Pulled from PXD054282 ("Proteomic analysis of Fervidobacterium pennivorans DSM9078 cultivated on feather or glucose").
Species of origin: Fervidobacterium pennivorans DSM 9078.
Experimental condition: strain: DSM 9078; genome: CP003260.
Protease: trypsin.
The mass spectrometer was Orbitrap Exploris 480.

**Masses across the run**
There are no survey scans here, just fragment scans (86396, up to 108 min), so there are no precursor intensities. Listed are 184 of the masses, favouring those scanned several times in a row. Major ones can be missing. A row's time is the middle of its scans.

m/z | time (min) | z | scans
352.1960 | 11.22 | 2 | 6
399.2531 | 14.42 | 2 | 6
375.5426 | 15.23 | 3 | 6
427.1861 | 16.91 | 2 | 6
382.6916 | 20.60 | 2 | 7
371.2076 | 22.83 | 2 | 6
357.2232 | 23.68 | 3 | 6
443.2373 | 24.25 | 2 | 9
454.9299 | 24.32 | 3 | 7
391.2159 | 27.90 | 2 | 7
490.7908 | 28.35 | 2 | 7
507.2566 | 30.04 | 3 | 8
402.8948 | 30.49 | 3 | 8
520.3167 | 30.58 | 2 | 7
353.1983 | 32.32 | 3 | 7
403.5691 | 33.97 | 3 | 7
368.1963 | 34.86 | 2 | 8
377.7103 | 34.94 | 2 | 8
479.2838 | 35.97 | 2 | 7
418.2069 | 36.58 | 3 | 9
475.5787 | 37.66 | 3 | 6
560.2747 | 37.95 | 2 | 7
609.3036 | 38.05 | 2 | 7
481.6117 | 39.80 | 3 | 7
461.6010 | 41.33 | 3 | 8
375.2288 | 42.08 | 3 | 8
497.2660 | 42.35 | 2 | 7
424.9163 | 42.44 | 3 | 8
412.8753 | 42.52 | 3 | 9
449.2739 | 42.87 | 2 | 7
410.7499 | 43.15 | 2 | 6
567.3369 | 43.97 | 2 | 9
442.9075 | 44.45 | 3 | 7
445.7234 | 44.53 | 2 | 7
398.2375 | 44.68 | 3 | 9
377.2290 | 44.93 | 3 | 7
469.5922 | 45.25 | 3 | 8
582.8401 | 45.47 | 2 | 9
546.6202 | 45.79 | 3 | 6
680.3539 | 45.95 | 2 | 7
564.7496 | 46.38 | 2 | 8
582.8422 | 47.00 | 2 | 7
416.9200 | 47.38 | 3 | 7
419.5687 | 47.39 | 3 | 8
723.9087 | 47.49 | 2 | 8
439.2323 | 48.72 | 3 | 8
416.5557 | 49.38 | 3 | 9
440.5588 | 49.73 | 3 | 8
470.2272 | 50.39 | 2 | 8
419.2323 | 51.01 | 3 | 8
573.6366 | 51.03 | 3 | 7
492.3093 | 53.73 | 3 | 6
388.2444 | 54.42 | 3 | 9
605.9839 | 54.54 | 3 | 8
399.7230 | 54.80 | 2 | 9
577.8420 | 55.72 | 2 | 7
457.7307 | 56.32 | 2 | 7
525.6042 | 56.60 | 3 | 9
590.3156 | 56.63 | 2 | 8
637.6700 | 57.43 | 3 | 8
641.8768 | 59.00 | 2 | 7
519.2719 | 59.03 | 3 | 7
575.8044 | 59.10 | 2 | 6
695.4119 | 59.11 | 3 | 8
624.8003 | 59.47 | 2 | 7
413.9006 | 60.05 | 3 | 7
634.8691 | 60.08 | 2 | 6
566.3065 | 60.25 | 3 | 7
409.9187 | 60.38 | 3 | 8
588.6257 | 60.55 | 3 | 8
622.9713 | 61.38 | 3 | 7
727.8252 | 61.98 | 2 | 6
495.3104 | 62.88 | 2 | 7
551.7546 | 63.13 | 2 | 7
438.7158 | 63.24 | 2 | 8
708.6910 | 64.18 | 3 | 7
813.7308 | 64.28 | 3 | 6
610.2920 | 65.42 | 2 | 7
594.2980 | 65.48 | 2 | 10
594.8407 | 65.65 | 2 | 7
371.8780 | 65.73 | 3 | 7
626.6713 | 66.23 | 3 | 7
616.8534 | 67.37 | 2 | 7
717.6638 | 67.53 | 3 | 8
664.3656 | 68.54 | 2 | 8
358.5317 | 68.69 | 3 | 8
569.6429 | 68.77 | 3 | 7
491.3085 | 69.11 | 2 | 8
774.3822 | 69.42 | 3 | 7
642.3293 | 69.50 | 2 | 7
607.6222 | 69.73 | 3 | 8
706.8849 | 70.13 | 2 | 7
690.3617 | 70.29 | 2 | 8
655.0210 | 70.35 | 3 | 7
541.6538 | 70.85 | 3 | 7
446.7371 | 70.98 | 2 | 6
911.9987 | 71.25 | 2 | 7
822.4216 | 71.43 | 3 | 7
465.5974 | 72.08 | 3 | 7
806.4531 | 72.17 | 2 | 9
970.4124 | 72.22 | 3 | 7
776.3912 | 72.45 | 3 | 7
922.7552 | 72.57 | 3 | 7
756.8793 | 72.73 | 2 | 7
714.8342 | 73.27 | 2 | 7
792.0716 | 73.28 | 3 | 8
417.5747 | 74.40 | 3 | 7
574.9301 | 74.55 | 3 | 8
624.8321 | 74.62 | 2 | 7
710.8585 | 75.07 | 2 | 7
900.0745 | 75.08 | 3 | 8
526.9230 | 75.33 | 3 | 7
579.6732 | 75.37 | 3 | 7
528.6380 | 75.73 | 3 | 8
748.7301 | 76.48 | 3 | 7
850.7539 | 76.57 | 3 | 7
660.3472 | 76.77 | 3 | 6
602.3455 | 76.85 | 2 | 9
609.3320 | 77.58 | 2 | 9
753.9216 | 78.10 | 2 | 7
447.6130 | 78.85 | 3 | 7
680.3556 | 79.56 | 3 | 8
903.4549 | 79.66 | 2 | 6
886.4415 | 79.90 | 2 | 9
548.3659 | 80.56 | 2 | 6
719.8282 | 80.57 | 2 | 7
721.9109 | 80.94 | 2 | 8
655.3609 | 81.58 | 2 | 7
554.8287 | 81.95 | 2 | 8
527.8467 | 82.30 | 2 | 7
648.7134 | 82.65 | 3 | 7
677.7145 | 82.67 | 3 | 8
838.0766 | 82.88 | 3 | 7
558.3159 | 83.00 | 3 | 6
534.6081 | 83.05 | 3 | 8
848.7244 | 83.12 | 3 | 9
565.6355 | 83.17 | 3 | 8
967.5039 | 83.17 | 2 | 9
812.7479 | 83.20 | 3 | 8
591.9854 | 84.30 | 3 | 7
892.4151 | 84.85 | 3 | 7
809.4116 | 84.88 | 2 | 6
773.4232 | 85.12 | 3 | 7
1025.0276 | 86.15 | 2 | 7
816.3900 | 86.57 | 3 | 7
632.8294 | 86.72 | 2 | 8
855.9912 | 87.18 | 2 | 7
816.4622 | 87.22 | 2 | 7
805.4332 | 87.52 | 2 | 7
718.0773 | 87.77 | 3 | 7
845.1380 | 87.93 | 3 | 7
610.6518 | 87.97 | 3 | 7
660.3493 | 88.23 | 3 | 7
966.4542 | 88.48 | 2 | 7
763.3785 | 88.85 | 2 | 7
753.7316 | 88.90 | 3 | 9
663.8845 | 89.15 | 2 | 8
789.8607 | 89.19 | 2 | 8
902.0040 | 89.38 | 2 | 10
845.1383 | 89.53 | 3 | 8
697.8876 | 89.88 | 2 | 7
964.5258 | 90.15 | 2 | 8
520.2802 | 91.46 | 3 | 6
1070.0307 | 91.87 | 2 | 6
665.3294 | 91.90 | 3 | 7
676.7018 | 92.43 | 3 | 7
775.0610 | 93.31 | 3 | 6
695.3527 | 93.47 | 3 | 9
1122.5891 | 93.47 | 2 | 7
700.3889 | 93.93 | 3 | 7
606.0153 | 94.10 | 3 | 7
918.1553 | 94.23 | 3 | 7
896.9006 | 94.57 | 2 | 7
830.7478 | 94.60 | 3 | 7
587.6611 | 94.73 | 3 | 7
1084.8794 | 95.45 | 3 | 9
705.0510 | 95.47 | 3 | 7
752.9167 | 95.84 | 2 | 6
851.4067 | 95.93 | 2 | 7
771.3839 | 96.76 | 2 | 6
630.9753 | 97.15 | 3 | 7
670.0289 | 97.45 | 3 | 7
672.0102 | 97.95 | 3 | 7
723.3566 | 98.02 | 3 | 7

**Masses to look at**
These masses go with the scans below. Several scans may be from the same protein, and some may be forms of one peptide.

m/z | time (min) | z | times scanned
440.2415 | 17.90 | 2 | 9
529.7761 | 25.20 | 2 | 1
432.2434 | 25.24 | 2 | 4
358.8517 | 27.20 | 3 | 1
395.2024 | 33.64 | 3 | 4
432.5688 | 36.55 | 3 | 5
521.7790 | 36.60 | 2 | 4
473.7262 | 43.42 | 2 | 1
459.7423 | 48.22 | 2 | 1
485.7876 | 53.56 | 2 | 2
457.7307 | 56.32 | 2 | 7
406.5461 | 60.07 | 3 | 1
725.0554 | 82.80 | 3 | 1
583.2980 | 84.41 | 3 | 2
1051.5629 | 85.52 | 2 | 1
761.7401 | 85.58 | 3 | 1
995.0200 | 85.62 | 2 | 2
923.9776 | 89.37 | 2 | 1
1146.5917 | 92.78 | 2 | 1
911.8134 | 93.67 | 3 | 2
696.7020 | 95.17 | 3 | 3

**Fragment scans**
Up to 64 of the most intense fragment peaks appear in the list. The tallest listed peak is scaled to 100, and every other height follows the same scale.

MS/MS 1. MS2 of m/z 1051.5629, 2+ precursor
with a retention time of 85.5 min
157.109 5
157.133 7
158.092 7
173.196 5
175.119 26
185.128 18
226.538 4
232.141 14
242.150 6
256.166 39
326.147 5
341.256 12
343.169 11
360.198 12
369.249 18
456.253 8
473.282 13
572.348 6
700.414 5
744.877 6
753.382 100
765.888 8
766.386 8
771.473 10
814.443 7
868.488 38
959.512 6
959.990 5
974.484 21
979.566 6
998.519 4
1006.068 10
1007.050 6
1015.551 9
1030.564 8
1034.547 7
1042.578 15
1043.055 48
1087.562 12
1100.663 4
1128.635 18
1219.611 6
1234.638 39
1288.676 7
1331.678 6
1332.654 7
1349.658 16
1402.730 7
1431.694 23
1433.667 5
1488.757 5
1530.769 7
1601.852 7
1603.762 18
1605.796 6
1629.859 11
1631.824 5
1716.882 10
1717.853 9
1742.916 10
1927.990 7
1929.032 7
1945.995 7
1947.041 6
Best candidate: IAALIDRDFIC[Carbamidomethyl]NQVLQGR
Estimated confidence: 50%
Close rivals: LAALIDRDFIC[Carbamidomethyl]NQVLQGR (prob. 50%)
Peak annotations for the first candidate: {"175.119": "y(1)", "232.141": "y(2)", "360.198": "y(3)", "473.282": "y(4)", "572.348": "y(5)", "700.414": "y(6)", "814.443": "y(7)", "974.484": "y(8)", "1087.562": "y(9)", "1234.638": "y(10)", "1349.658": "y(11)", "753.382": "y(12)^2", "959.512": "y(16)^2", "185.128": "b(2)", "256.166": "b(3)", "369.249": "b(4)", "868.488": "b(8)", "1015.551": "b(9)", "1128.635": "b(10)", "1288.676": "b(11)", "1402.730": "b(12)", "1530.769": "b(13)", "765.888": "b(13)^2", "1629.859": "b(14)", "1742.916": "b(15)", "1927.990": "b(17)", "157.109": "y(1)-H2O", "158.092": "y(1)-NH3", "343.169": "y(3)-NH3", "456.253": "y(4)-NH3", "1332.654": "y(11)-NH3", "1488.757": "y(12)-NH3", "744.877": "y(12)-NH3^2", "1603.762": "y(13)-NH3", "998.519": "b(9)-NH3", "157.133": "a(2)", "341.256": "a(4)", "1601.852": "a(14)", "1043.055": "precursor-NH3^2", "242.150": "LQ internal", "766.386": "b(13)^2 M+1"}

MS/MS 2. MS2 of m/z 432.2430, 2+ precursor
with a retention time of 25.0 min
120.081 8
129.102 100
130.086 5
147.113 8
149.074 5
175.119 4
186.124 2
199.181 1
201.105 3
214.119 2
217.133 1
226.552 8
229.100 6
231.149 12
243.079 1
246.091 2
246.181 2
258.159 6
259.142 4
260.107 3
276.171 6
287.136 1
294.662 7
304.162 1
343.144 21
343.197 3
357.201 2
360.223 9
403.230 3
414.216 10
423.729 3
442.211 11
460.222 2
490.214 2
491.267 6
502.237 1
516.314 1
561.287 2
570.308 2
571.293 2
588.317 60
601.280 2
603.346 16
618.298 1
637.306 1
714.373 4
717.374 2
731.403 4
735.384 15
Best candidate: KFPMNVK
Estimated confidence: 99%
Peak annotations: {"147.113": "y(1)", "246.181": "y(2)", "360.223": "y(3)", "491.267": "y(4)", "588.317": "y(5)", "294.662": "y(5)^2", "735.384": "y(6)", "276.171": "b(2)", "717.374": "b(6)", "129.102": "y(1)-H2O", "130.086": "y(1)-NH3", "343.197": "y(3)-NH3", "571.293": "y(5)-NH3", "258.159": "b(2)-H2O", "259.142": "b(2)-NH3", "601.280": "b(5)-NH3", "423.729": "precursor-NH3^2", "343.144": "PMN internal", "442.211": "PMNV internal", "490.214": "FPMN internal", "120.081": "imm(F)"}
Probable second peptide in the scan: MQSIVER/2 at m/z 431.73, with y(1) 175.119, b(2) 260.107, y(2) 304.162, y(3) 403.230, b(4) 460.222, y(4) 516.314, y(5) 603.346, y(6) 731.403

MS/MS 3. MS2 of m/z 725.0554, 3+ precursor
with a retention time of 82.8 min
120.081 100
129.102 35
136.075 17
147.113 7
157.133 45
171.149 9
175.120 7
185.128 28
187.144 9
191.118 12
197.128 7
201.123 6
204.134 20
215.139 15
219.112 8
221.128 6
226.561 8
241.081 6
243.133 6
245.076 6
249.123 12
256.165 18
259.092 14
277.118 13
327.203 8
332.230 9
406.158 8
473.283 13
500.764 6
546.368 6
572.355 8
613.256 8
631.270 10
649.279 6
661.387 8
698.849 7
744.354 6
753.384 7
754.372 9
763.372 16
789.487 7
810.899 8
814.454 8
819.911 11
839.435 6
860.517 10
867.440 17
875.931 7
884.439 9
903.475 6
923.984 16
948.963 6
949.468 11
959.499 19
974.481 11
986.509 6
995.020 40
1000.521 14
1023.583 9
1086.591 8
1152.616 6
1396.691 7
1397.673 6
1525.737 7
Best candidate: AIAALIDRDFIC[Carbamidomethyl]NQVLQGR
Estimated confidence: 50%
Close rivals: ALAALIDRDFIC[Carbamidomethyl]NQVLQGR (prob. 50%)
Peak annotations for the first candidate: {"175.120": "y(1)", "473.283": "y(4)", "572.355": "y(5)", "814.454": "y(7)", "974.481": "y(8)", "753.384": "y(12)^2", "810.899": "y(13)^2", "867.440": "y(14)^2", "923.984": "y(15)^2", "959.499": "y(16)^2", "995.020": "y(17)^2", "185.128": "b(2)", "256.165": "b(3)", "327.203": "b(4)", "1086.591": "b(10)", "986.509": "y(17)-NH3^2", "157.133": "a(2)", "120.081": "imm(F)"}

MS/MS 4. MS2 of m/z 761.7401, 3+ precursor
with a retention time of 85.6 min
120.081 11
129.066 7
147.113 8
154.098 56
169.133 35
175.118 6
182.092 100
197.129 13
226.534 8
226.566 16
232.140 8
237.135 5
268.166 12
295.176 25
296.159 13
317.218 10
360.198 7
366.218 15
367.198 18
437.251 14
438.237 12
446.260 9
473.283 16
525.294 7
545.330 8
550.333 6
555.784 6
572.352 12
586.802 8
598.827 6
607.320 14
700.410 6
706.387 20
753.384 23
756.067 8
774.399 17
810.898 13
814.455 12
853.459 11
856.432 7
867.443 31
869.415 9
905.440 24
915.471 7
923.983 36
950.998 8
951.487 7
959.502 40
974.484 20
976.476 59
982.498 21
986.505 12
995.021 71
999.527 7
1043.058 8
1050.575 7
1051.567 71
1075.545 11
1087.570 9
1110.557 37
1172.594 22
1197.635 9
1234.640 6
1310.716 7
Best candidate: no reliable match

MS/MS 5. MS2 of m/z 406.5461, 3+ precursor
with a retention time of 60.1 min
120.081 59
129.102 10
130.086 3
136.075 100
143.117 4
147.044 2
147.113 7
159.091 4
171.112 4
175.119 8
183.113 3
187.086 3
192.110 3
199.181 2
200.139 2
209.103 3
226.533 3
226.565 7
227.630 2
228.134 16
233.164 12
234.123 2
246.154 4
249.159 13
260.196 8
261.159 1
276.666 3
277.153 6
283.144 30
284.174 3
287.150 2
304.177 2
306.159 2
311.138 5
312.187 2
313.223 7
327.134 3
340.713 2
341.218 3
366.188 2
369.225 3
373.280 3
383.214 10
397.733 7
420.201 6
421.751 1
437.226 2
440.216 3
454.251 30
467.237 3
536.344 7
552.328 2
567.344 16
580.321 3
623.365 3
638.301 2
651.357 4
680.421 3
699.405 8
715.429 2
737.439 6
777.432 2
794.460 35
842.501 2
Best candidate: FRYLAFNMR
Estimated confidence: 85%
Peak annotations: {"175.119": "y(1)", "306.159": "y(2)", "420.201": "y(3)", "638.301": "y(5)", "304.177": "b(2)", "467.237": "b(3)", "234.123": "b(3)^2", "580.321": "b(4)", "651.357": "b(5)", "287.150": "b(2)-NH3", "552.328": "a(4)", "623.365": "a(5)", "120.081": "imm(F)", "136.075": "imm(Y)"}

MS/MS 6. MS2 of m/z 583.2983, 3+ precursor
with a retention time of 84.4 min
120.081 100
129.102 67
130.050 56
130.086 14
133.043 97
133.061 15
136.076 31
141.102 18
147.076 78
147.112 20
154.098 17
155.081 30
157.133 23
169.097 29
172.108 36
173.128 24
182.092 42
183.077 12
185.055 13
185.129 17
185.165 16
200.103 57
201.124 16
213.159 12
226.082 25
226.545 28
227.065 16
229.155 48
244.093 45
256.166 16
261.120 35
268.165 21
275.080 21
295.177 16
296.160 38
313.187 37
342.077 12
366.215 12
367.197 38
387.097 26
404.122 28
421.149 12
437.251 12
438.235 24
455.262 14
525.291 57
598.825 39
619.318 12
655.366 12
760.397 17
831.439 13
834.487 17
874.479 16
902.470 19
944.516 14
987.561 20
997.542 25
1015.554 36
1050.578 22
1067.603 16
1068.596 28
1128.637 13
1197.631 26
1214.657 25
Best candidate: QAIAALIDRDFIC[Carbamidomethyl]NQ
Estimated confidence: 50%
Close rivals: QALAALIDRDFIC[Carbamidomethyl]NQ (prob. 50%)
Peak annotations for the first candidate: {"147.076": "y(1)", "261.120": "y(2)", "421.149": "y(3)", "200.103": "b(2)", "313.187": "b(3)", "455.262": "b(5)", "1214.657": "b(11)", "130.050": "y(1)-NH3", "244.093": "y(2)-NH3", "404.122": "y(3)-NH3", "182.092": "b(2)-H2O", "183.077": "b(2)-NH3", "295.177": "b(3)-H2O", "296.160": "b(3)-NH3", "366.215": "b(4)-H2O", "367.197": "b(4)-NH3", "437.251": "b(5)-H2O", "438.235": "b(5)-NH3", "525.291": "b(10)-H2O^2", "1197.631": "b(11)-NH3", "598.825": "b(11)-H2O^2", "655.366": "b(12)-H2O^2", "172.108": "a(2)", "157.133": "AI-CO internal", "185.129": "AI internal", "256.166": "AIA internal", "275.080": "C[Carbamidomethyl]N internal", "120.081": "imm(F)", "133.043": "imm(C(cam))"}

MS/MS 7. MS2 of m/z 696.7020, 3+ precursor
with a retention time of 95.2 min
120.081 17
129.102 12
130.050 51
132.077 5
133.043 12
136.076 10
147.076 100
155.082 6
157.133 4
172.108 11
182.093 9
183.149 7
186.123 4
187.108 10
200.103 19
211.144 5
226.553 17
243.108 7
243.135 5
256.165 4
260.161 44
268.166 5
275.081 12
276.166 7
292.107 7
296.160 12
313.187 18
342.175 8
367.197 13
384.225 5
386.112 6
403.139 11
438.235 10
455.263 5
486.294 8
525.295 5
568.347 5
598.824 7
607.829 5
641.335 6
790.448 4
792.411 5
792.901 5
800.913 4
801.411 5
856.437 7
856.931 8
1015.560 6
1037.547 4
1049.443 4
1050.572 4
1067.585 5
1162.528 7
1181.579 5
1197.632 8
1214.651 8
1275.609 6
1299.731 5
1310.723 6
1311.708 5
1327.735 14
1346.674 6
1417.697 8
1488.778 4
Best candidate: QAIAALIDRDFIC[Carbamidomethyl]NQVLQ
Estimated confidence: 50%
Close rivals: QALAALIDRDFIC[Carbamidomethyl]NQVLQ (prob. 50%)
Peak annotations for the first candidate: {"147.076": "y(1)", "260.161": "y(2)", "200.103": "b(2)", "313.187": "b(3)", "384.225": "b(4)", "455.263": "b(5)", "568.347": "b(6)", "1067.585": "b(10)", "1214.651": "b(11)", "607.829": "b(11)^2", "1327.735": "b(12)", "801.411": "b(14)^2", "130.050": "y(1)-NH3", "243.135": "y(2)-NH3", "1275.609": "y(10)-NH3", "182.093": "b(2)-H2O", "296.160": "b(3)-NH3", "367.197": "b(4)-NH3", "438.235": "b(5)-NH3", "525.295": "b(10)-H2O^2", "1197.632": "b(11)-NH3", "598.824": "b(11)-H2O^2", "792.411": "b(14)-H2O^2", "792.901": "b(14)-NH3^2", "856.437": "b(15)-H2O^2", "856.931": "b(15)-NH3^2", "172.108": "a(2)", "243.108": "NQ internal", "256.165": "AIA internal", "275.081": "C[Carbamidomethyl]N internal", "342.175": "NQV internal", "403.139": "C[Carbamidomethyl]NQ internal", "120.081": "imm(F)", "133.043": "imm(C(cam))"}

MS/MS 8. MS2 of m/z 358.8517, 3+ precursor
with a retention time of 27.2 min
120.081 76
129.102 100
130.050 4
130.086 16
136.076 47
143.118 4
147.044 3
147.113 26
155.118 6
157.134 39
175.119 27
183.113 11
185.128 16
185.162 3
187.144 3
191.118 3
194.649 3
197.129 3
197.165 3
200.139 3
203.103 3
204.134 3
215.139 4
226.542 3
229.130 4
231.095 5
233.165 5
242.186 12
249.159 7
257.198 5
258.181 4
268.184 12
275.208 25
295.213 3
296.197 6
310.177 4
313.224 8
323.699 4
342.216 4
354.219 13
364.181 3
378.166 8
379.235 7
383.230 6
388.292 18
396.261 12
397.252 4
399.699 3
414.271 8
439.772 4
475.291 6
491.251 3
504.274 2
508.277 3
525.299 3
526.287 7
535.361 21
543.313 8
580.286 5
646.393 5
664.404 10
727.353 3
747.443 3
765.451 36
Best candidate: YLAFNM[Dioxidation]RK
Estimated confidence: 45%
Peak annotations: {"147.113": "y(1)", "580.286": "y(4)", "727.353": "y(5)", "364.181": "y(5)^2", "399.699": "y(6)^2", "129.102": "y(1)-H2O", "130.086": "y(1)-NH3", "249.159": "a(2)", "120.081": "imm(F)", "136.076": "imm(Y)"}

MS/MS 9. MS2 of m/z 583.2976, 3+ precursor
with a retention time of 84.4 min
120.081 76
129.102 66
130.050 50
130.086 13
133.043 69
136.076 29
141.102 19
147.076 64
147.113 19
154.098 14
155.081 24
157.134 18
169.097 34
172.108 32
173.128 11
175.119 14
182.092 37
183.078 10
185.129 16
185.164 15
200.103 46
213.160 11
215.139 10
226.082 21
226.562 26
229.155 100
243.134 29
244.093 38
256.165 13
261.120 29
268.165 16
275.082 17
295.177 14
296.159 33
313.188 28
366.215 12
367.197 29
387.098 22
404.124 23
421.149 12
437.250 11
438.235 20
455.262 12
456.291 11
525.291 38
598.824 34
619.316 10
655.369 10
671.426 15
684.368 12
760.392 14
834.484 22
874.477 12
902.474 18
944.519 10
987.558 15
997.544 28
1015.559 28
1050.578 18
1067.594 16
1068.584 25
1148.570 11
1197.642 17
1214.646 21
Best candidate: QAIAALIDRDFIC[Carbamidomethyl]NQ
Estimated confidence: 50%
Close rivals: QALAALIDRDFIC[Carbamidomethyl]NQ (prob. 50%)
Peak annotations for the first candidate: {"147.076": "y(1)", "261.120": "y(2)", "421.149": "y(3)", "200.103": "b(2)", "313.188": "b(3)", "455.262": "b(5)", "1067.594": "b(10)", "1214.646": "b(11)", "130.050": "y(1)-NH3", "244.093": "y(2)-NH3", "404.124": "y(3)-NH3", "182.092": "b(2)-H2O", "183.078": "b(2)-NH3", "295.177": "b(3)-H2O", "296.159": "b(3)-NH3", "366.215": "b(4)-H2O", "367.197": "b(4)-NH3", "437.250": "b(5)-H2O", "438.235": "b(5)-NH3", "525.291": "b(10)-H2O^2", "598.824": "b(11)-H2O^2", "655.369": "b(12)-H2O^2", "172.108": "a(2)", "157.134": "AI-CO internal", "185.129": "AI internal", "256.165": "AIA internal", "275.082": "C[Carbamidomethyl]N internal", "120.081": "imm(F)", "133.043": "imm(C(cam))"}

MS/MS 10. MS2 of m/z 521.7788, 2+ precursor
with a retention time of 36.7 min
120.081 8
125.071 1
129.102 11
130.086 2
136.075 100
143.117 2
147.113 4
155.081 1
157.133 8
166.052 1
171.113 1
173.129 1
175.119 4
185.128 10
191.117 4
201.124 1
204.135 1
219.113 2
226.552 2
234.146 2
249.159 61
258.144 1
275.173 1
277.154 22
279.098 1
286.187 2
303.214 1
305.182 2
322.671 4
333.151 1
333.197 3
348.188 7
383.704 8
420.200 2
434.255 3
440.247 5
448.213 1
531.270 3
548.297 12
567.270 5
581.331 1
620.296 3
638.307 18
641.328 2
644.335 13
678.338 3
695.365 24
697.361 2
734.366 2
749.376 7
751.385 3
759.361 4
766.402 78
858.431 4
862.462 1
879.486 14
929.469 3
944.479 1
Best candidate: YLAFNMRK
Estimated confidence: 99%
Peak annotations: {"147.113": "y(1)", "303.214": "y(2)", "434.255": "y(3)", "548.297": "y(4)", "695.365": "y(5)", "766.402": "y(6)", "383.704": "y(6)^2", "879.486": "y(7)", "440.247": "y(7)^2", "277.154": "b(2)", "348.188": "b(3)", "129.102": "y(1)-H2O", "130.086": "y(1)-NH3", "286.187": "y(2)-NH3", "531.270": "y(4)-NH3", "678.338": "y(5)-NH3", "749.376": "y(6)-NH3", "862.462": "y(7)-NH3", "249.159": "a(2)", "157.133": "LA-CO internal", "185.128": "LA internal", "191.117": "AF-CO internal", "219.113": "AF internal", "120.081": "imm(F)", "136.075": "imm(Y)"}

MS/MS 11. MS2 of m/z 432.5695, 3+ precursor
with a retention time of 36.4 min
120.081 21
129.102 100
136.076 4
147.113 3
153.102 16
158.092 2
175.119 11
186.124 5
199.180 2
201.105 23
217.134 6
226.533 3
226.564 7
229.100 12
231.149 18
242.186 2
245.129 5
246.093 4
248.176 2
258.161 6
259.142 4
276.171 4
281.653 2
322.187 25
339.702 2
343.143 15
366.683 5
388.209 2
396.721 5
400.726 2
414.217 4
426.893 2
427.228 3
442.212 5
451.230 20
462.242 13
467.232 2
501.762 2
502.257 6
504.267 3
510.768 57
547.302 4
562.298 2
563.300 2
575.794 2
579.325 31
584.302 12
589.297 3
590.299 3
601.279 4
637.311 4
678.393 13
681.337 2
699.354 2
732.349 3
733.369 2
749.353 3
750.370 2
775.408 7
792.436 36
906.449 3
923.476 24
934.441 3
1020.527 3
Against scan 2, this peptide measures about 432.22 Da heavier. The peaks in common include that scan's b(2). Moved by the same mass: scan 2's y(1) to 579.325 (y(4) here), y(2) to 678.393 (y(5) here), y(3) to 792.436 (y(6) here), y(4) to 923.476 (y(7) here), y(5) to 1020.527 (y(8) here).
Best candidate: KFPMNVKEFR
Estimated confidence: 99%
Peak annotations: {"175.119": "y(1)", "322.187": "y(2)", "451.230": "y(3)", "579.325": "y(4)", "678.393": "y(5)", "339.702": "y(5)^2", "792.436": "y(6)", "396.721": "y(6)^2", "923.476": "y(7)", "462.242": "y(7)^2", "1020.527": "y(8)", "510.768": "y(8)^2", "584.302": "y(9)^2", "276.171": "b(2)", "504.267": "b(4)", "158.092": "y(1)-NH3", "562.298": "y(4)-NH3", "281.653": "y(4)-NH3^2", "775.408": "y(6)-NH3", "388.209": "y(6)-NH3^2", "906.449": "y(7)-NH3", "501.762": "y(8)-H2O^2", "502.257": "y(8)-NH3^2", "575.794": "y(9)-NH3^2", "258.161": "b(2)-H2O", "259.142": "b(2)-NH3", "601.279": "b(5)-NH3", "248.176": "a(2)", "426.893": "precursor-NH3^3", "201.105": "PM-CO internal", "217.134": "FP-CO internal", "229.100": "PM internal", "245.129": "FP internal", "246.093": "MN internal", "343.143": "PMN internal", "442.212": "PMNV internal", "699.354": "PMNVKE internal", "120.081": "imm(F)", "427.228": "precursor-NH3^3 M+1"}

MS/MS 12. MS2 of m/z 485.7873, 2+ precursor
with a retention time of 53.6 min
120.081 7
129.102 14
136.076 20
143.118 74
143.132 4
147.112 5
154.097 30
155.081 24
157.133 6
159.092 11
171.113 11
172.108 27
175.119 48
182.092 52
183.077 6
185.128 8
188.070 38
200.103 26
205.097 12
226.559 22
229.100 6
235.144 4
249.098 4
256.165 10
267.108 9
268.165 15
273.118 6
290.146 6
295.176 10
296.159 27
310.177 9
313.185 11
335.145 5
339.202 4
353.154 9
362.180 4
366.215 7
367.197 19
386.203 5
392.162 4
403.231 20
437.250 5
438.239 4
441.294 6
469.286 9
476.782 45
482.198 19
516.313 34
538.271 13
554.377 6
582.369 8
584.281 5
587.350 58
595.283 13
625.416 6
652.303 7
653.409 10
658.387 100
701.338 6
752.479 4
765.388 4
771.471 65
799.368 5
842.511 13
Best candidate: QAIAALIDR
Estimated confidence: 50%
Close rivals: QALAALIDR (prob. 50%)
Peak annotations for the first candidate: {"175.119": "y(1)", "290.146": "y(2)", "403.231": "y(3)", "516.313": "y(4)", "587.350": "y(5)", "658.387": "y(6)", "771.471": "y(7)", "842.511": "y(8)", "200.103": "b(2)", "313.185": "b(3)", "273.118": "y(2)-NH3", "386.203": "y(3)-NH3", "182.092": "b(2)-H2O", "183.077": "b(2)-NH3", "295.176": "b(3)-H2O", "296.159": "b(3)-NH3", "366.215": "b(4)-H2O", "367.197": "b(4)-NH3", "437.250": "b(5)-H2O", "438.239": "b(5)-NH3", "172.108": "a(2)", "476.782": "precursor-H2O^2", "157.133": "AI-CO internal", "185.128": "AI internal", "256.165": "AIA internal"}
Probable second peptide in the scan: LRAGAIAVYPMYK/3 at m/z 484.94, with y(1) 147.112, y(2) 310.177, b(5) 469.286, y(4) 538.271, b(6) 582.369, b(7) 653.409, b(8) 752.479

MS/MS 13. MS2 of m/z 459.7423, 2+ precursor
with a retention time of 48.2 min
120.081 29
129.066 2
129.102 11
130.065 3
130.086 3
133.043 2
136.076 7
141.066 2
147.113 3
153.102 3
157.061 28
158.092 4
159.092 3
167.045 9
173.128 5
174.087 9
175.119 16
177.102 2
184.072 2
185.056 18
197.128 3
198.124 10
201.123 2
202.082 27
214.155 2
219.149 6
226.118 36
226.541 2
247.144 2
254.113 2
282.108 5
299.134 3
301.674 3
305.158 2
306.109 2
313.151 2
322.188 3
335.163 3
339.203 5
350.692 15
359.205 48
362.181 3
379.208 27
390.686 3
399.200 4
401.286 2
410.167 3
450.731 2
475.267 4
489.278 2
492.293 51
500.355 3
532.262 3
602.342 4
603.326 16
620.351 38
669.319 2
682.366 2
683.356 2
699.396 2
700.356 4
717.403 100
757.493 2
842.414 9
Best candidate: SNPQLGFR
Estimated confidence: 99%
Peak annotations: {"175.119": "y(1)", "322.188": "y(2)", "379.208": "y(3)", "492.293": "y(4)", "620.351": "y(5)", "717.403": "y(6)", "359.205": "y(6)^2", "202.082": "b(2)", "299.134": "b(3)", "158.092": "y(1)-NH3", "305.158": "y(2)-NH3", "362.181": "y(3)-NH3", "475.267": "y(4)-NH3", "603.326": "y(5)-NH3", "350.692": "y(6)-NH3^2", "184.072": "b(2)-H2O", "185.056": "b(2)-NH3", "282.108": "b(3)-NH3", "410.167": "b(4)-NH3", "174.087": "a(2)", "198.124": "PQ-CO internal", "226.118": "PQ internal", "339.203": "PQL internal", "120.081": "imm(F)"}

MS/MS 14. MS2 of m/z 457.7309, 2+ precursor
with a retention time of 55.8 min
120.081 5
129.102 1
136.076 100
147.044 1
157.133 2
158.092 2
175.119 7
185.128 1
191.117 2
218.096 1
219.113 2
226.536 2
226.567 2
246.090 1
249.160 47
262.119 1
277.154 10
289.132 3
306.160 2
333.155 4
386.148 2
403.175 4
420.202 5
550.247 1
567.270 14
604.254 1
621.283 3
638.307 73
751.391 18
Compared with scan 10, the neutral mass is about 128.10 Da lighter. Shared peaks include scan 10's b(2). Shifted by that mass: that scan's y(2) to 175.119 (y(1) here), y(3) to 306.160 (y(2) here), y(4) to 420.202 (y(3) here), y(5) to 567.270 (y(4) here), y(6) to 638.307 (y(5) here).
Best candidate: YLAFNMR
Estimated confidence: 99%
Peak annotations: {"175.119": "y(1)", "306.160": "y(2)", "420.202": "y(3)", "567.270": "y(4)", "638.307": "y(5)", "751.391": "y(6)", "277.154": "b(2)", "158.092": "y(1)-NH3", "289.132": "y(2)-NH3", "403.175": "y(3)-NH3", "550.247": "y(4)-NH3", "621.283": "y(5)-NH3", "249.160": "a(2)", "157.133": "LA-CO internal", "185.128": "LA internal", "191.117": "AF-CO internal", "218.096": "NM-CO internal", "219.113": "AF internal", "246.090": "NM internal", "262.119": "FN internal", "333.155": "AFN internal", "120.081": "imm(F)", "136.076": "imm(Y)"}

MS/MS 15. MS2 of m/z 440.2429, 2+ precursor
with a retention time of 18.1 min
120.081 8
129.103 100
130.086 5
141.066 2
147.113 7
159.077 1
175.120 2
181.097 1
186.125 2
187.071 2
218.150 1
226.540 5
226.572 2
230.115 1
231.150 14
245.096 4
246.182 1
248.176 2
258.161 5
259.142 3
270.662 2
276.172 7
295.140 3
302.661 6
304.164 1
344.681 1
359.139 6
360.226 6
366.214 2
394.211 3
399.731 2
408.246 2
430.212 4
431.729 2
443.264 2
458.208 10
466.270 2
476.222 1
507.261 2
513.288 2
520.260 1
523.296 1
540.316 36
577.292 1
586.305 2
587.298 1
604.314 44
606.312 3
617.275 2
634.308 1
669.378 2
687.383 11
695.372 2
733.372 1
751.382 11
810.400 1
Compared with scan 2, the neutral mass is about 16.00 Da heavier. Shared peaks include that scan's b(2), y(1), y(2) and y(3). Shifted by that mass, divided by the ion's charge: scan 2's b(6) to 733.372, y(4) to 507.261, y(5) to 604.314, y(5)^2 to 302.661, y(6) to 751.382.
Best candidate: KFPM[Oxidation]NVK
Estimated confidence: 99%
Peak annotations: {"147.113": "y(1)", "246.182": "y(2)", "360.226": "y(3)", "507.261": "y(4)", "604.314": "y(5)", "302.661": "y(5)^2", "751.382": "y(6)", "276.172": "b(2)", "520.260": "b(4)", "634.308": "b(5)", "733.372": "b(6)", "129.103": "y(1)-H2O", "130.086": "y(1)-NH3", "443.264": "y(4)-CH4SO", "540.316": "y(5)-CH4SO", "270.662": "y(5)-CH4SO^2", "687.383": "y(6)-CH4SO", "258.161": "b(2)-H2O", "259.142": "b(2)-NH3", "617.275": "b(5)-NH3", "669.378": "b(6)-CH4SO", "248.176": "a(2)", "606.312": "a(5)", "408.246": "precursor-CH4SO^2", "431.729": "precursor-NH3^2", "359.139": "PM[Oxidation]N internal", "458.208": "PM[Oxidation]NV internal", "120.081": "imm(F)"}

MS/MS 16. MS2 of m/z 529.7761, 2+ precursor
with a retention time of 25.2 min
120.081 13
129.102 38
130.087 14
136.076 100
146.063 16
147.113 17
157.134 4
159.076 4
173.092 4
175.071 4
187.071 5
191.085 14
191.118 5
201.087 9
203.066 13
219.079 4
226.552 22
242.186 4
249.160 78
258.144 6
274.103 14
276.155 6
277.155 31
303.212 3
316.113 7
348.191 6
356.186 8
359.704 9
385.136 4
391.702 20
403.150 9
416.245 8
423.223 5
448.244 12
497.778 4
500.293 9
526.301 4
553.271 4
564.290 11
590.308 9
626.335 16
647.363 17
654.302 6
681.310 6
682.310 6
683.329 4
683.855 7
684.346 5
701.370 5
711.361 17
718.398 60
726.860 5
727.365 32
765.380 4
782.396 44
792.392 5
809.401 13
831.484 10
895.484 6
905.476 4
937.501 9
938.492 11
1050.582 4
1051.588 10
Relative to scan 10, this peptide measures about 15.99 Da heavier. Shared peaks include that scan's b(2), b(3), y(1) and y(2). Moved by the same mass, divided by the ion's charge: scan 10's y(4) to 564.290, y(5) to 711.361, y(6) to 782.396, y(6)^2 to 391.702, y(7) to 895.484.
Best candidate: YLAFNM[Oxidation]RK
Estimated confidence: 99%
Peak annotations: {"147.113": "y(1)", "303.212": "y(2)", "564.290": "y(4)", "711.361": "y(5)", "356.186": "y(5)^2", "782.396": "y(6)", "391.702": "y(6)^2", "895.484": "y(7)", "448.244": "y(7)^2", "277.155": "b(2)", "348.191": "b(3)", "129.102": "y(1)-H2O", "130.087": "y(1)-NH3", "500.293": "y(4)-CH4SO", "647.363": "y(5)-CH4SO", "718.398": "y(6)-CH4SO", "359.704": "y(6)-CH4SO^2", "831.484": "y(7)-CH4SO", "416.245": "y(7)-CH4SO^2", "249.160": "a(2)", "497.778": "precursor-CH4SO^2", "120.081": "imm(F)", "136.076": "imm(Y)"}
Probable second peptide in the scan: MSDAELKKEEFEK/3 at m/z 528.59, with b(2) 219.079, y(2) 276.155, y(3) 423.223, y(5) 681.310, y(6) 809.401, y(7) 937.501, y(8) 1050.582

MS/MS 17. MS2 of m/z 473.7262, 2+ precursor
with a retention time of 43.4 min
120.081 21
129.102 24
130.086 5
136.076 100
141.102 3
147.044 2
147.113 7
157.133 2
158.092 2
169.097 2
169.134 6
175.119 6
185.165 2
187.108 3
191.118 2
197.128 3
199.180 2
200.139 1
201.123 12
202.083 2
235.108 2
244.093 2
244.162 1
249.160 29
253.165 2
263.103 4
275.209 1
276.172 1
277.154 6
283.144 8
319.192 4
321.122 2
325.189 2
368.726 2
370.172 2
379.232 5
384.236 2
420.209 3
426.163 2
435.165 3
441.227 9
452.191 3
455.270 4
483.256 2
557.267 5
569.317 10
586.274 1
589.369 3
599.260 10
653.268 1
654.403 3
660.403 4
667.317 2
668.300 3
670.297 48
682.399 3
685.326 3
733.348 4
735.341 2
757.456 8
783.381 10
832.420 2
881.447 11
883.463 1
Against scan 14, the neutral mass is about 31.99 Da heavier. Shared peaks include that scan's b(2) and y(1). Shifted by that mass: that scan's y(3) to 452.191, y(4) to 599.260, y(5) to 670.297, y(6) to 783.381.
Best candidate: YLAFNM[Dioxidation]R
Estimated confidence: 90%
Peak annotations: {"175.119": "y(1)", "452.191": "y(3)", "599.260": "y(4)", "670.297": "y(5)", "783.381": "y(6)", "277.154": "b(2)", "158.092": "y(1)-NH3", "321.122": "y(2)-NH3", "435.165": "y(3)-NH3", "653.268": "y(5)-NH3", "249.160": "a(2)", "120.081": "imm(F)", "136.076": "imm(Y)"}

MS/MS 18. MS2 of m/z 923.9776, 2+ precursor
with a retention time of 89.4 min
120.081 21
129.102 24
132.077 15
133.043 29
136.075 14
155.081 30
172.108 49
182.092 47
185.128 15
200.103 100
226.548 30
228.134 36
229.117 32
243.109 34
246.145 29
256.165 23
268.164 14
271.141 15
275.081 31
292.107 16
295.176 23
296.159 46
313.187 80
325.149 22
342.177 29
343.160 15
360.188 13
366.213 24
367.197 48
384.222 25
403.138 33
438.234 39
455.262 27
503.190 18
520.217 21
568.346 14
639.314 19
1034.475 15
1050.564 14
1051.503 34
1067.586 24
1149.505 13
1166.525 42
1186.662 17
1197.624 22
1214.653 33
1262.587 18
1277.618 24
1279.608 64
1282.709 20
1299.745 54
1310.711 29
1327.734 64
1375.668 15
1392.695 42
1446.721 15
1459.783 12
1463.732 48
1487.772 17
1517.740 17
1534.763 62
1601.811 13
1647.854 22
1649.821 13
Best candidate: QAIAALIDRDFIC[Carbamidomethyl]NQV
Estimated confidence: 50%
Close rivals: QALAALIDRDFIC[Carbamidomethyl]NQV (prob. 50%)
Peak annotations for the first candidate: {"246.145": "y(2)", "360.188": "y(3)", "520.217": "y(4)", "1051.503": "y(8)", "1166.525": "y(9)", "1279.608": "y(10)", "1392.695": "y(11)", "1463.732": "y(12)", "1534.763": "y(13)", "1647.854": "y(14)", "200.103": "b(2)", "313.187": "b(3)", "384.222": "b(4)", "455.262": "b(5)", "568.346": "b(6)", "1067.586": "b(10)", "1214.653": "b(11)", "1327.734": "b(12)", "1487.772": "b(13)", "1601.811": "b(14)", "228.134": "y(2)-H2O", "229.117": "y(2)-NH3", "342.177": "y(3)-H2O", "343.160": "y(3)-NH3", "503.190": "y(4)-NH3", "1034.475": "y(8)-NH3", "1149.505": "y(9)-NH3", "1262.587": "y(10)-NH3", "1375.668": "y(11)-NH3", "1517.740": "y(13)-NH3", "182.092": "b(2)-H2O", "295.176": "b(3)-H2O", "296.159": "b(3)-NH3", "366.213": "b(4)-H2O", "367.197": "b(4)-NH3", "438.234": "b(5)-NH3", "1050.564": "b(10)-NH3", "1197.624": "b(11)-NH3", "1310.711": "b(12)-NH3", "172.108": "a(2)", "1186.662": "a(11)", "1299.745": "a(12)", "185.128": "AI internal", "243.109": "NQ internal", "256.165": "AIA internal", "275.081": "C[Carbamidomethyl]N internal", "403.138": "C[Carbamidomethyl]NQ internal", "120.081": "imm(F)", "133.043": "imm(C(cam))"}

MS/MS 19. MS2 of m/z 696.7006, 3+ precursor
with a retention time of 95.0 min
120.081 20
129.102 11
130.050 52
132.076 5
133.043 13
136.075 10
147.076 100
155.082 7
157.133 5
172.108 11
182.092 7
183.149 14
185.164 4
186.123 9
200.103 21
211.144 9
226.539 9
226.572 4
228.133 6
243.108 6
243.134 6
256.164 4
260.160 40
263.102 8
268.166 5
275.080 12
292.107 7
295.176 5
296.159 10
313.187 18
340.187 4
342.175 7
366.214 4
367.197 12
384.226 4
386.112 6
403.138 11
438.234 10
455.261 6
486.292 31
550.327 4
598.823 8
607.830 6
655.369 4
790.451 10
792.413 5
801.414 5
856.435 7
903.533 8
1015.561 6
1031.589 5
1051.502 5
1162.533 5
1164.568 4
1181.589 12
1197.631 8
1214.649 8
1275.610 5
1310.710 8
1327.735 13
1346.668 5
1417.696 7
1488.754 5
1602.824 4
Best candidate: QAIAALIDRDFIC[Carbamidomethyl]NQVLQ
Estimated confidence: 50%
Close rivals: QALAALIDRDFIC[Carbamidomethyl]NQVLQ (prob. 50%)
Peak annotations for the first candidate: {"147.076": "y(1)", "260.160": "y(2)", "200.103": "b(2)", "313.187": "b(3)", "384.226": "b(4)", "455.261": "b(5)", "1214.649": "b(11)", "607.830": "b(11)^2", "1327.735": "b(12)", "801.414": "b(14)^2", "130.050": "y(1)-NH3", "243.134": "y(2)-NH3", "1275.610": "y(10)-NH3", "182.092": "b(2)-H2O", "295.176": "b(3)-H2O", "296.159": "b(3)-NH3", "366.214": "b(4)-H2O", "367.197": "b(4)-NH3", "438.234": "b(5)-NH3", "1197.631": "b(11)-NH3", "598.823": "b(11)-H2O^2", "1310.710": "b(12)-NH3", "655.369": "b(12)-H2O^2", "856.435": "b(15)-H2O^2", "172.108": "a(2)", "228.133": "QV internal", "243.108": "NQ internal", "256.164": "AIA internal", "263.102": "DF internal", "275.080": "C[Carbamidomethyl]N internal", "342.175": "NQV internal", "403.138": "C[Carbamidomethyl]NQ internal", "120.081": "imm(F)", "133.043": "imm(C(cam))"}

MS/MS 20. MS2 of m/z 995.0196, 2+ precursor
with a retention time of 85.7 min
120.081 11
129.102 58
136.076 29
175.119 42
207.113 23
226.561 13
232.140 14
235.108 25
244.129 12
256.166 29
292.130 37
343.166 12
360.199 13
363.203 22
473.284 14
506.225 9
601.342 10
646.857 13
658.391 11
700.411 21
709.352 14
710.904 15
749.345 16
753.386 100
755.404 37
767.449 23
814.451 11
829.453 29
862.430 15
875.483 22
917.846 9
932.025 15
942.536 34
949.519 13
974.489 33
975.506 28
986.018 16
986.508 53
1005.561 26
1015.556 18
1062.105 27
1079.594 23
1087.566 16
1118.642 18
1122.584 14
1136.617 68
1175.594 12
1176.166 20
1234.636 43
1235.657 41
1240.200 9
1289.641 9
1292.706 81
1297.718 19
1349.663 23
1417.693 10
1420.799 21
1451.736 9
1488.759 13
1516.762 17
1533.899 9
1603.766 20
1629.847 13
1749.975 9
Best candidate: AALIDRDFIC[Carbamidomethyl]NQVLQGR
Estimated confidence: 99%
Peak annotations: {"175.119": "y(1)", "232.140": "y(2)", "360.199": "y(3)", "473.284": "y(4)", "700.411": "y(6)", "814.451": "y(7)", "974.489": "y(8)", "1087.566": "y(9)", "1234.636": "y(10)", "1349.663": "y(11)", "753.386": "y(12)^2", "256.166": "b(3)", "755.404": "b(7)", "1015.556": "b(9)", "1175.594": "b(10)", "1289.641": "b(11)", "1417.693": "b(12)", "709.352": "b(12)^2", "1516.762": "b(13)", "1629.847": "b(14)", "1603.766": "y(13)-NH3", "1488.759": "a(13)", "986.018": "precursor-H2O^2", "986.508": "precursor-NH3^2", "120.081": "imm(F)"}

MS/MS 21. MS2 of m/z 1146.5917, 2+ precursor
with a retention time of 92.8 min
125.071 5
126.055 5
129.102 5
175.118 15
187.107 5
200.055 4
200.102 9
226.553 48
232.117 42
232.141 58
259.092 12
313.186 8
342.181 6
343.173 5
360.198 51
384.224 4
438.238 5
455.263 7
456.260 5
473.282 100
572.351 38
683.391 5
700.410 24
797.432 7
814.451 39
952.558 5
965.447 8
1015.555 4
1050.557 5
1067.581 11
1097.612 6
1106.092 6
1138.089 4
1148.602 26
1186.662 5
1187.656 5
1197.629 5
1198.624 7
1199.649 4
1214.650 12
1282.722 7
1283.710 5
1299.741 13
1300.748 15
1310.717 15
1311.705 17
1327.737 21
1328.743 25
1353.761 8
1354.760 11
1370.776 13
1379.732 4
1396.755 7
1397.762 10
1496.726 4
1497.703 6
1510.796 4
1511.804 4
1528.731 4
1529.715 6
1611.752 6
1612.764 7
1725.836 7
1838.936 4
Best candidate: QAIAALIDRDFIC[Trioxidation]NQVLQGR
Estimated confidence: 45%
Close rivals: QALAALIDRDFIC[Trioxidation]NQVLQGR (prob. 45%)
Peak annotations for the first candidate: {"175.118": "y(1)", "232.141": "y(2)", "360.198": "y(3)", "473.282": "y(4)", "572.351": "y(5)", "700.410": "y(6)", "814.451": "y(7)", "965.447": "y(8)", "1496.726": "y(12)", "1611.752": "y(13)", "200.102": "b(2)", "313.186": "b(3)", "384.224": "b(4)", "455.263": "b(5)", "952.558": "b(9)", "1067.581": "b(10)", "1214.650": "b(11)", "1327.737": "b(12)", "343.173": "y(3)-NH3", "456.260": "y(4)-NH3", "797.432": "y(7)-NH3", "438.238": "b(5)-NH3", "1050.557": "b(10)-NH3", "1197.629": "b(11)-NH3", "1310.717": "b(12)-NH3", "1186.662": "a(11)", "1299.741": "a(12)", "1187.656": "a(11) M+1", "1198.624": "b(11)-NH3 M+1", "1300.748": "a(12) M+1", "1328.743": "b(12) M+1", "1612.764": "y(13) M+1"}

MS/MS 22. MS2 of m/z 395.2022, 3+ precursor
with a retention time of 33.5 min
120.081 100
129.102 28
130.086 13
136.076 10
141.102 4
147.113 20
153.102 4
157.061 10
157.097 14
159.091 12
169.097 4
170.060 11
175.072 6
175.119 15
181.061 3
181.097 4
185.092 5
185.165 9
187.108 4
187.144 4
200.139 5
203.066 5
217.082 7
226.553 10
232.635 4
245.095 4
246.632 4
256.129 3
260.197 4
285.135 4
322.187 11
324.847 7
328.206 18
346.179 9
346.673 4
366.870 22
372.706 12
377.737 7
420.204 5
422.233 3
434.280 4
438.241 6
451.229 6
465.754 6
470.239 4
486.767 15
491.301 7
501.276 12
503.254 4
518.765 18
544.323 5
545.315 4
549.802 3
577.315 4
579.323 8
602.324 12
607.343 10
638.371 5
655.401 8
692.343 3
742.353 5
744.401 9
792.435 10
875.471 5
Relative to scan 11, this peptide measures about 112.10 Da lighter. Shared peaks include scan 11's y(1), y(2), y(3), y(4) and y(6).
Best candidate: FPM[Oxidation]NVKEFR
Estimated confidence: 99%
Peak annotations: {"175.119": "y(1)", "322.187": "y(2)", "451.229": "y(3)", "579.323": "y(4)", "792.435": "y(6)", "470.239": "y(7)^2", "518.765": "y(8)^2", "346.179": "y(8)^3", "875.471": "y(7)-CH4SO", "438.241": "y(7)-CH4SO^2", "486.767": "y(8)-CH4SO^2", "120.081": "imm(F)"}

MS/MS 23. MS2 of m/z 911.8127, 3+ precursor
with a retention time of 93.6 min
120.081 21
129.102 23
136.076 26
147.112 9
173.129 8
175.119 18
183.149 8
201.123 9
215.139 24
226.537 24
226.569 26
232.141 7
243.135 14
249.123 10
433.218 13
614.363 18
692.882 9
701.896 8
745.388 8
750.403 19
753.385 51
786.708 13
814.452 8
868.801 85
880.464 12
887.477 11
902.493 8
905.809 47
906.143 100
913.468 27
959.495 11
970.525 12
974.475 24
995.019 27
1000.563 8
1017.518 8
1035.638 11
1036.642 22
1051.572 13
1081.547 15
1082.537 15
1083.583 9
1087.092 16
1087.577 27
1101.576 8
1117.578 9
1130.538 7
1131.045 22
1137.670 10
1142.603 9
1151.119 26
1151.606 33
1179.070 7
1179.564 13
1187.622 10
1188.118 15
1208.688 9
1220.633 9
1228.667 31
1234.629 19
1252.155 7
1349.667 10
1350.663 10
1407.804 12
Best candidate: EFRQAIAALIDRDFIC[Carbamidomethyl]NQVLQGR
Estimated confidence: 50%
Close rivals: EFRQALAALIDRDFIC[Carbamidomethyl]NQVLQGR (prob. 50%)
Peak annotations for the first candidate: {"175.119": "y(1)", "232.141": "y(2)", "814.452": "y(7)", "974.475": "y(8)", "1087.577": "y(9)", "1234.629": "y(10)", "1349.667": "y(11)", "753.385": "y(12)^2", "959.495": "y(16)^2", "995.019": "y(17)^2", "1051.572": "y(18)^2", "1087.092": "y(19)^2", "1151.119": "y(20)^2", "868.801": "y(22)^3", "433.218": "b(3)", "745.388": "b(6)", "887.477": "b(8)", "1000.563": "b(9)", "1228.667": "b(11)", "692.882": "b(12)^2", "750.403": "b(13)^2", "880.464": "b(15)^2", "1017.518": "b(17)^2", "1081.547": "b(18)^2", "1187.622": "b(20)^2", "1142.603": "y(20)-NH3^2", "1220.633": "y(21)-NH3^2", "249.123": "a(2)", "905.809": "precursor-H2O^3", "906.143": "precursor-NH3^3", "120.081": "imm(F)", "1188.118": "b(20)^2 M+1", "1350.663": "y(11) M+1"}

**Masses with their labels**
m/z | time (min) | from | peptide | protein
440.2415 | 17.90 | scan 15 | KFPM[Oxidation]NVK | ABC-type dipeptide transport system, periplasmic component (H9UDD8)
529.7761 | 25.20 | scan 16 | YLAFNM[Oxidation]RK | ABC-type dipeptide transport system, periplasmic component (H9UDD8)
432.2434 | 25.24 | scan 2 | KFPMNVK | ABC-type dipeptide transport system, periplasmic component (H9UDD8)
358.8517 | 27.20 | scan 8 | YLAFNM[Dioxidation]RK (only a guess) | ABC-type dipeptide transport system, periplasmic component (H9UDD8), if the peptide is right
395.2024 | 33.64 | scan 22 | FPM[Oxidation]NVKEFR | ABC-type dipeptide transport system, periplasmic component (H9UDD8)
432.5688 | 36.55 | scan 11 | KFPMNVKEFR | ABC-type dipeptide transport system, periplasmic component (H9UDD8)
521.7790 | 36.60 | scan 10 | YLAFNMRK | ABC-type dipeptide transport system, periplasmic component (H9UDD8)
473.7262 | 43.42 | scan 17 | YLAFNM[Dioxidation]R | ABC-type dipeptide transport system, periplasmic component (H9UDD8)
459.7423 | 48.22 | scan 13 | SNPQLGFR | ABC-type dipeptide transport system, periplasmic component (H9UDD8)
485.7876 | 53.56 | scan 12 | QAIAALIDR (I or L uncertain) | ABC-type dipeptide transport system, periplasmic component (H9UDD8)
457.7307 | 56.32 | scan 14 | YLAFNMR | ABC-type dipeptide transport system, periplasmic component (H9UDD8)
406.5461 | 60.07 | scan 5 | FRYLAFNMR | ABC-type dipeptide transport system, periplasmic component (H9UDD8)
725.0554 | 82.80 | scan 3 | AIAALIDRDFIC[Carbamidomethyl]NQVLQGR (I or L uncertain) | ABC-type dipeptide transport system, periplasmic component (H9UDD8)
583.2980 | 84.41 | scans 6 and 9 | QAIAALIDRDFIC[Carbamidomethyl]NQ (I or L uncertain) | ABC-type dipeptide transport system, periplasmic component (H9UDD8)
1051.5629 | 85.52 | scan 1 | IAALIDRDFIC[Carbamidomethyl]NQVLQGR (I or L uncertain) | ABC-type dipeptide transport system, periplasmic component (H9UDD8)
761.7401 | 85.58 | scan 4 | unassigned | -
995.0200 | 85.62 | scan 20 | AALIDRDFIC[Carbamidomethyl]NQVLQGR | ABC-type dipeptide transport system, periplasmic component (H9UDD8)
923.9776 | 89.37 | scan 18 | QAIAALIDRDFIC[Carbamidomethyl]NQV (I or L uncertain) | ABC-type dipeptide transport system, periplasmic component (H9UDD8)
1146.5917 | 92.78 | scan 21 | QAIAALIDRDFIC[Trioxidation]NQVLQGR (I or L uncertain) | ABC-type dipeptide transport system, periplasmic component (H9UDD8)
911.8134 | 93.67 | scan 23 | EFRQAIAALIDRDFIC[Carbamidomethyl]NQVLQGR (I or L uncertain) | ABC-type dipeptide transport system, periplasmic component (H9UDD8)
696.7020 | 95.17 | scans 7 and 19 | QAIAALIDRDFIC[Carbamidomethyl]NQVLQ (I or L uncertain) | ABC-type dipeptide transport system, periplasmic component (H9UDD8)

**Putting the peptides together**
- Scans 1, 2, 3, 5, 6, 7, 9, 10, 11, 12, 13, 14, 15, 16, 17, 18, 19, 20, 21, 22 and 23: 16 peptides of ABC-type dipeptide transport system, periplasmic component (Ferpe_1462, H9UDD8). These scans cover residues 315-359 of its 604 residues. Scan 8 may belong here too.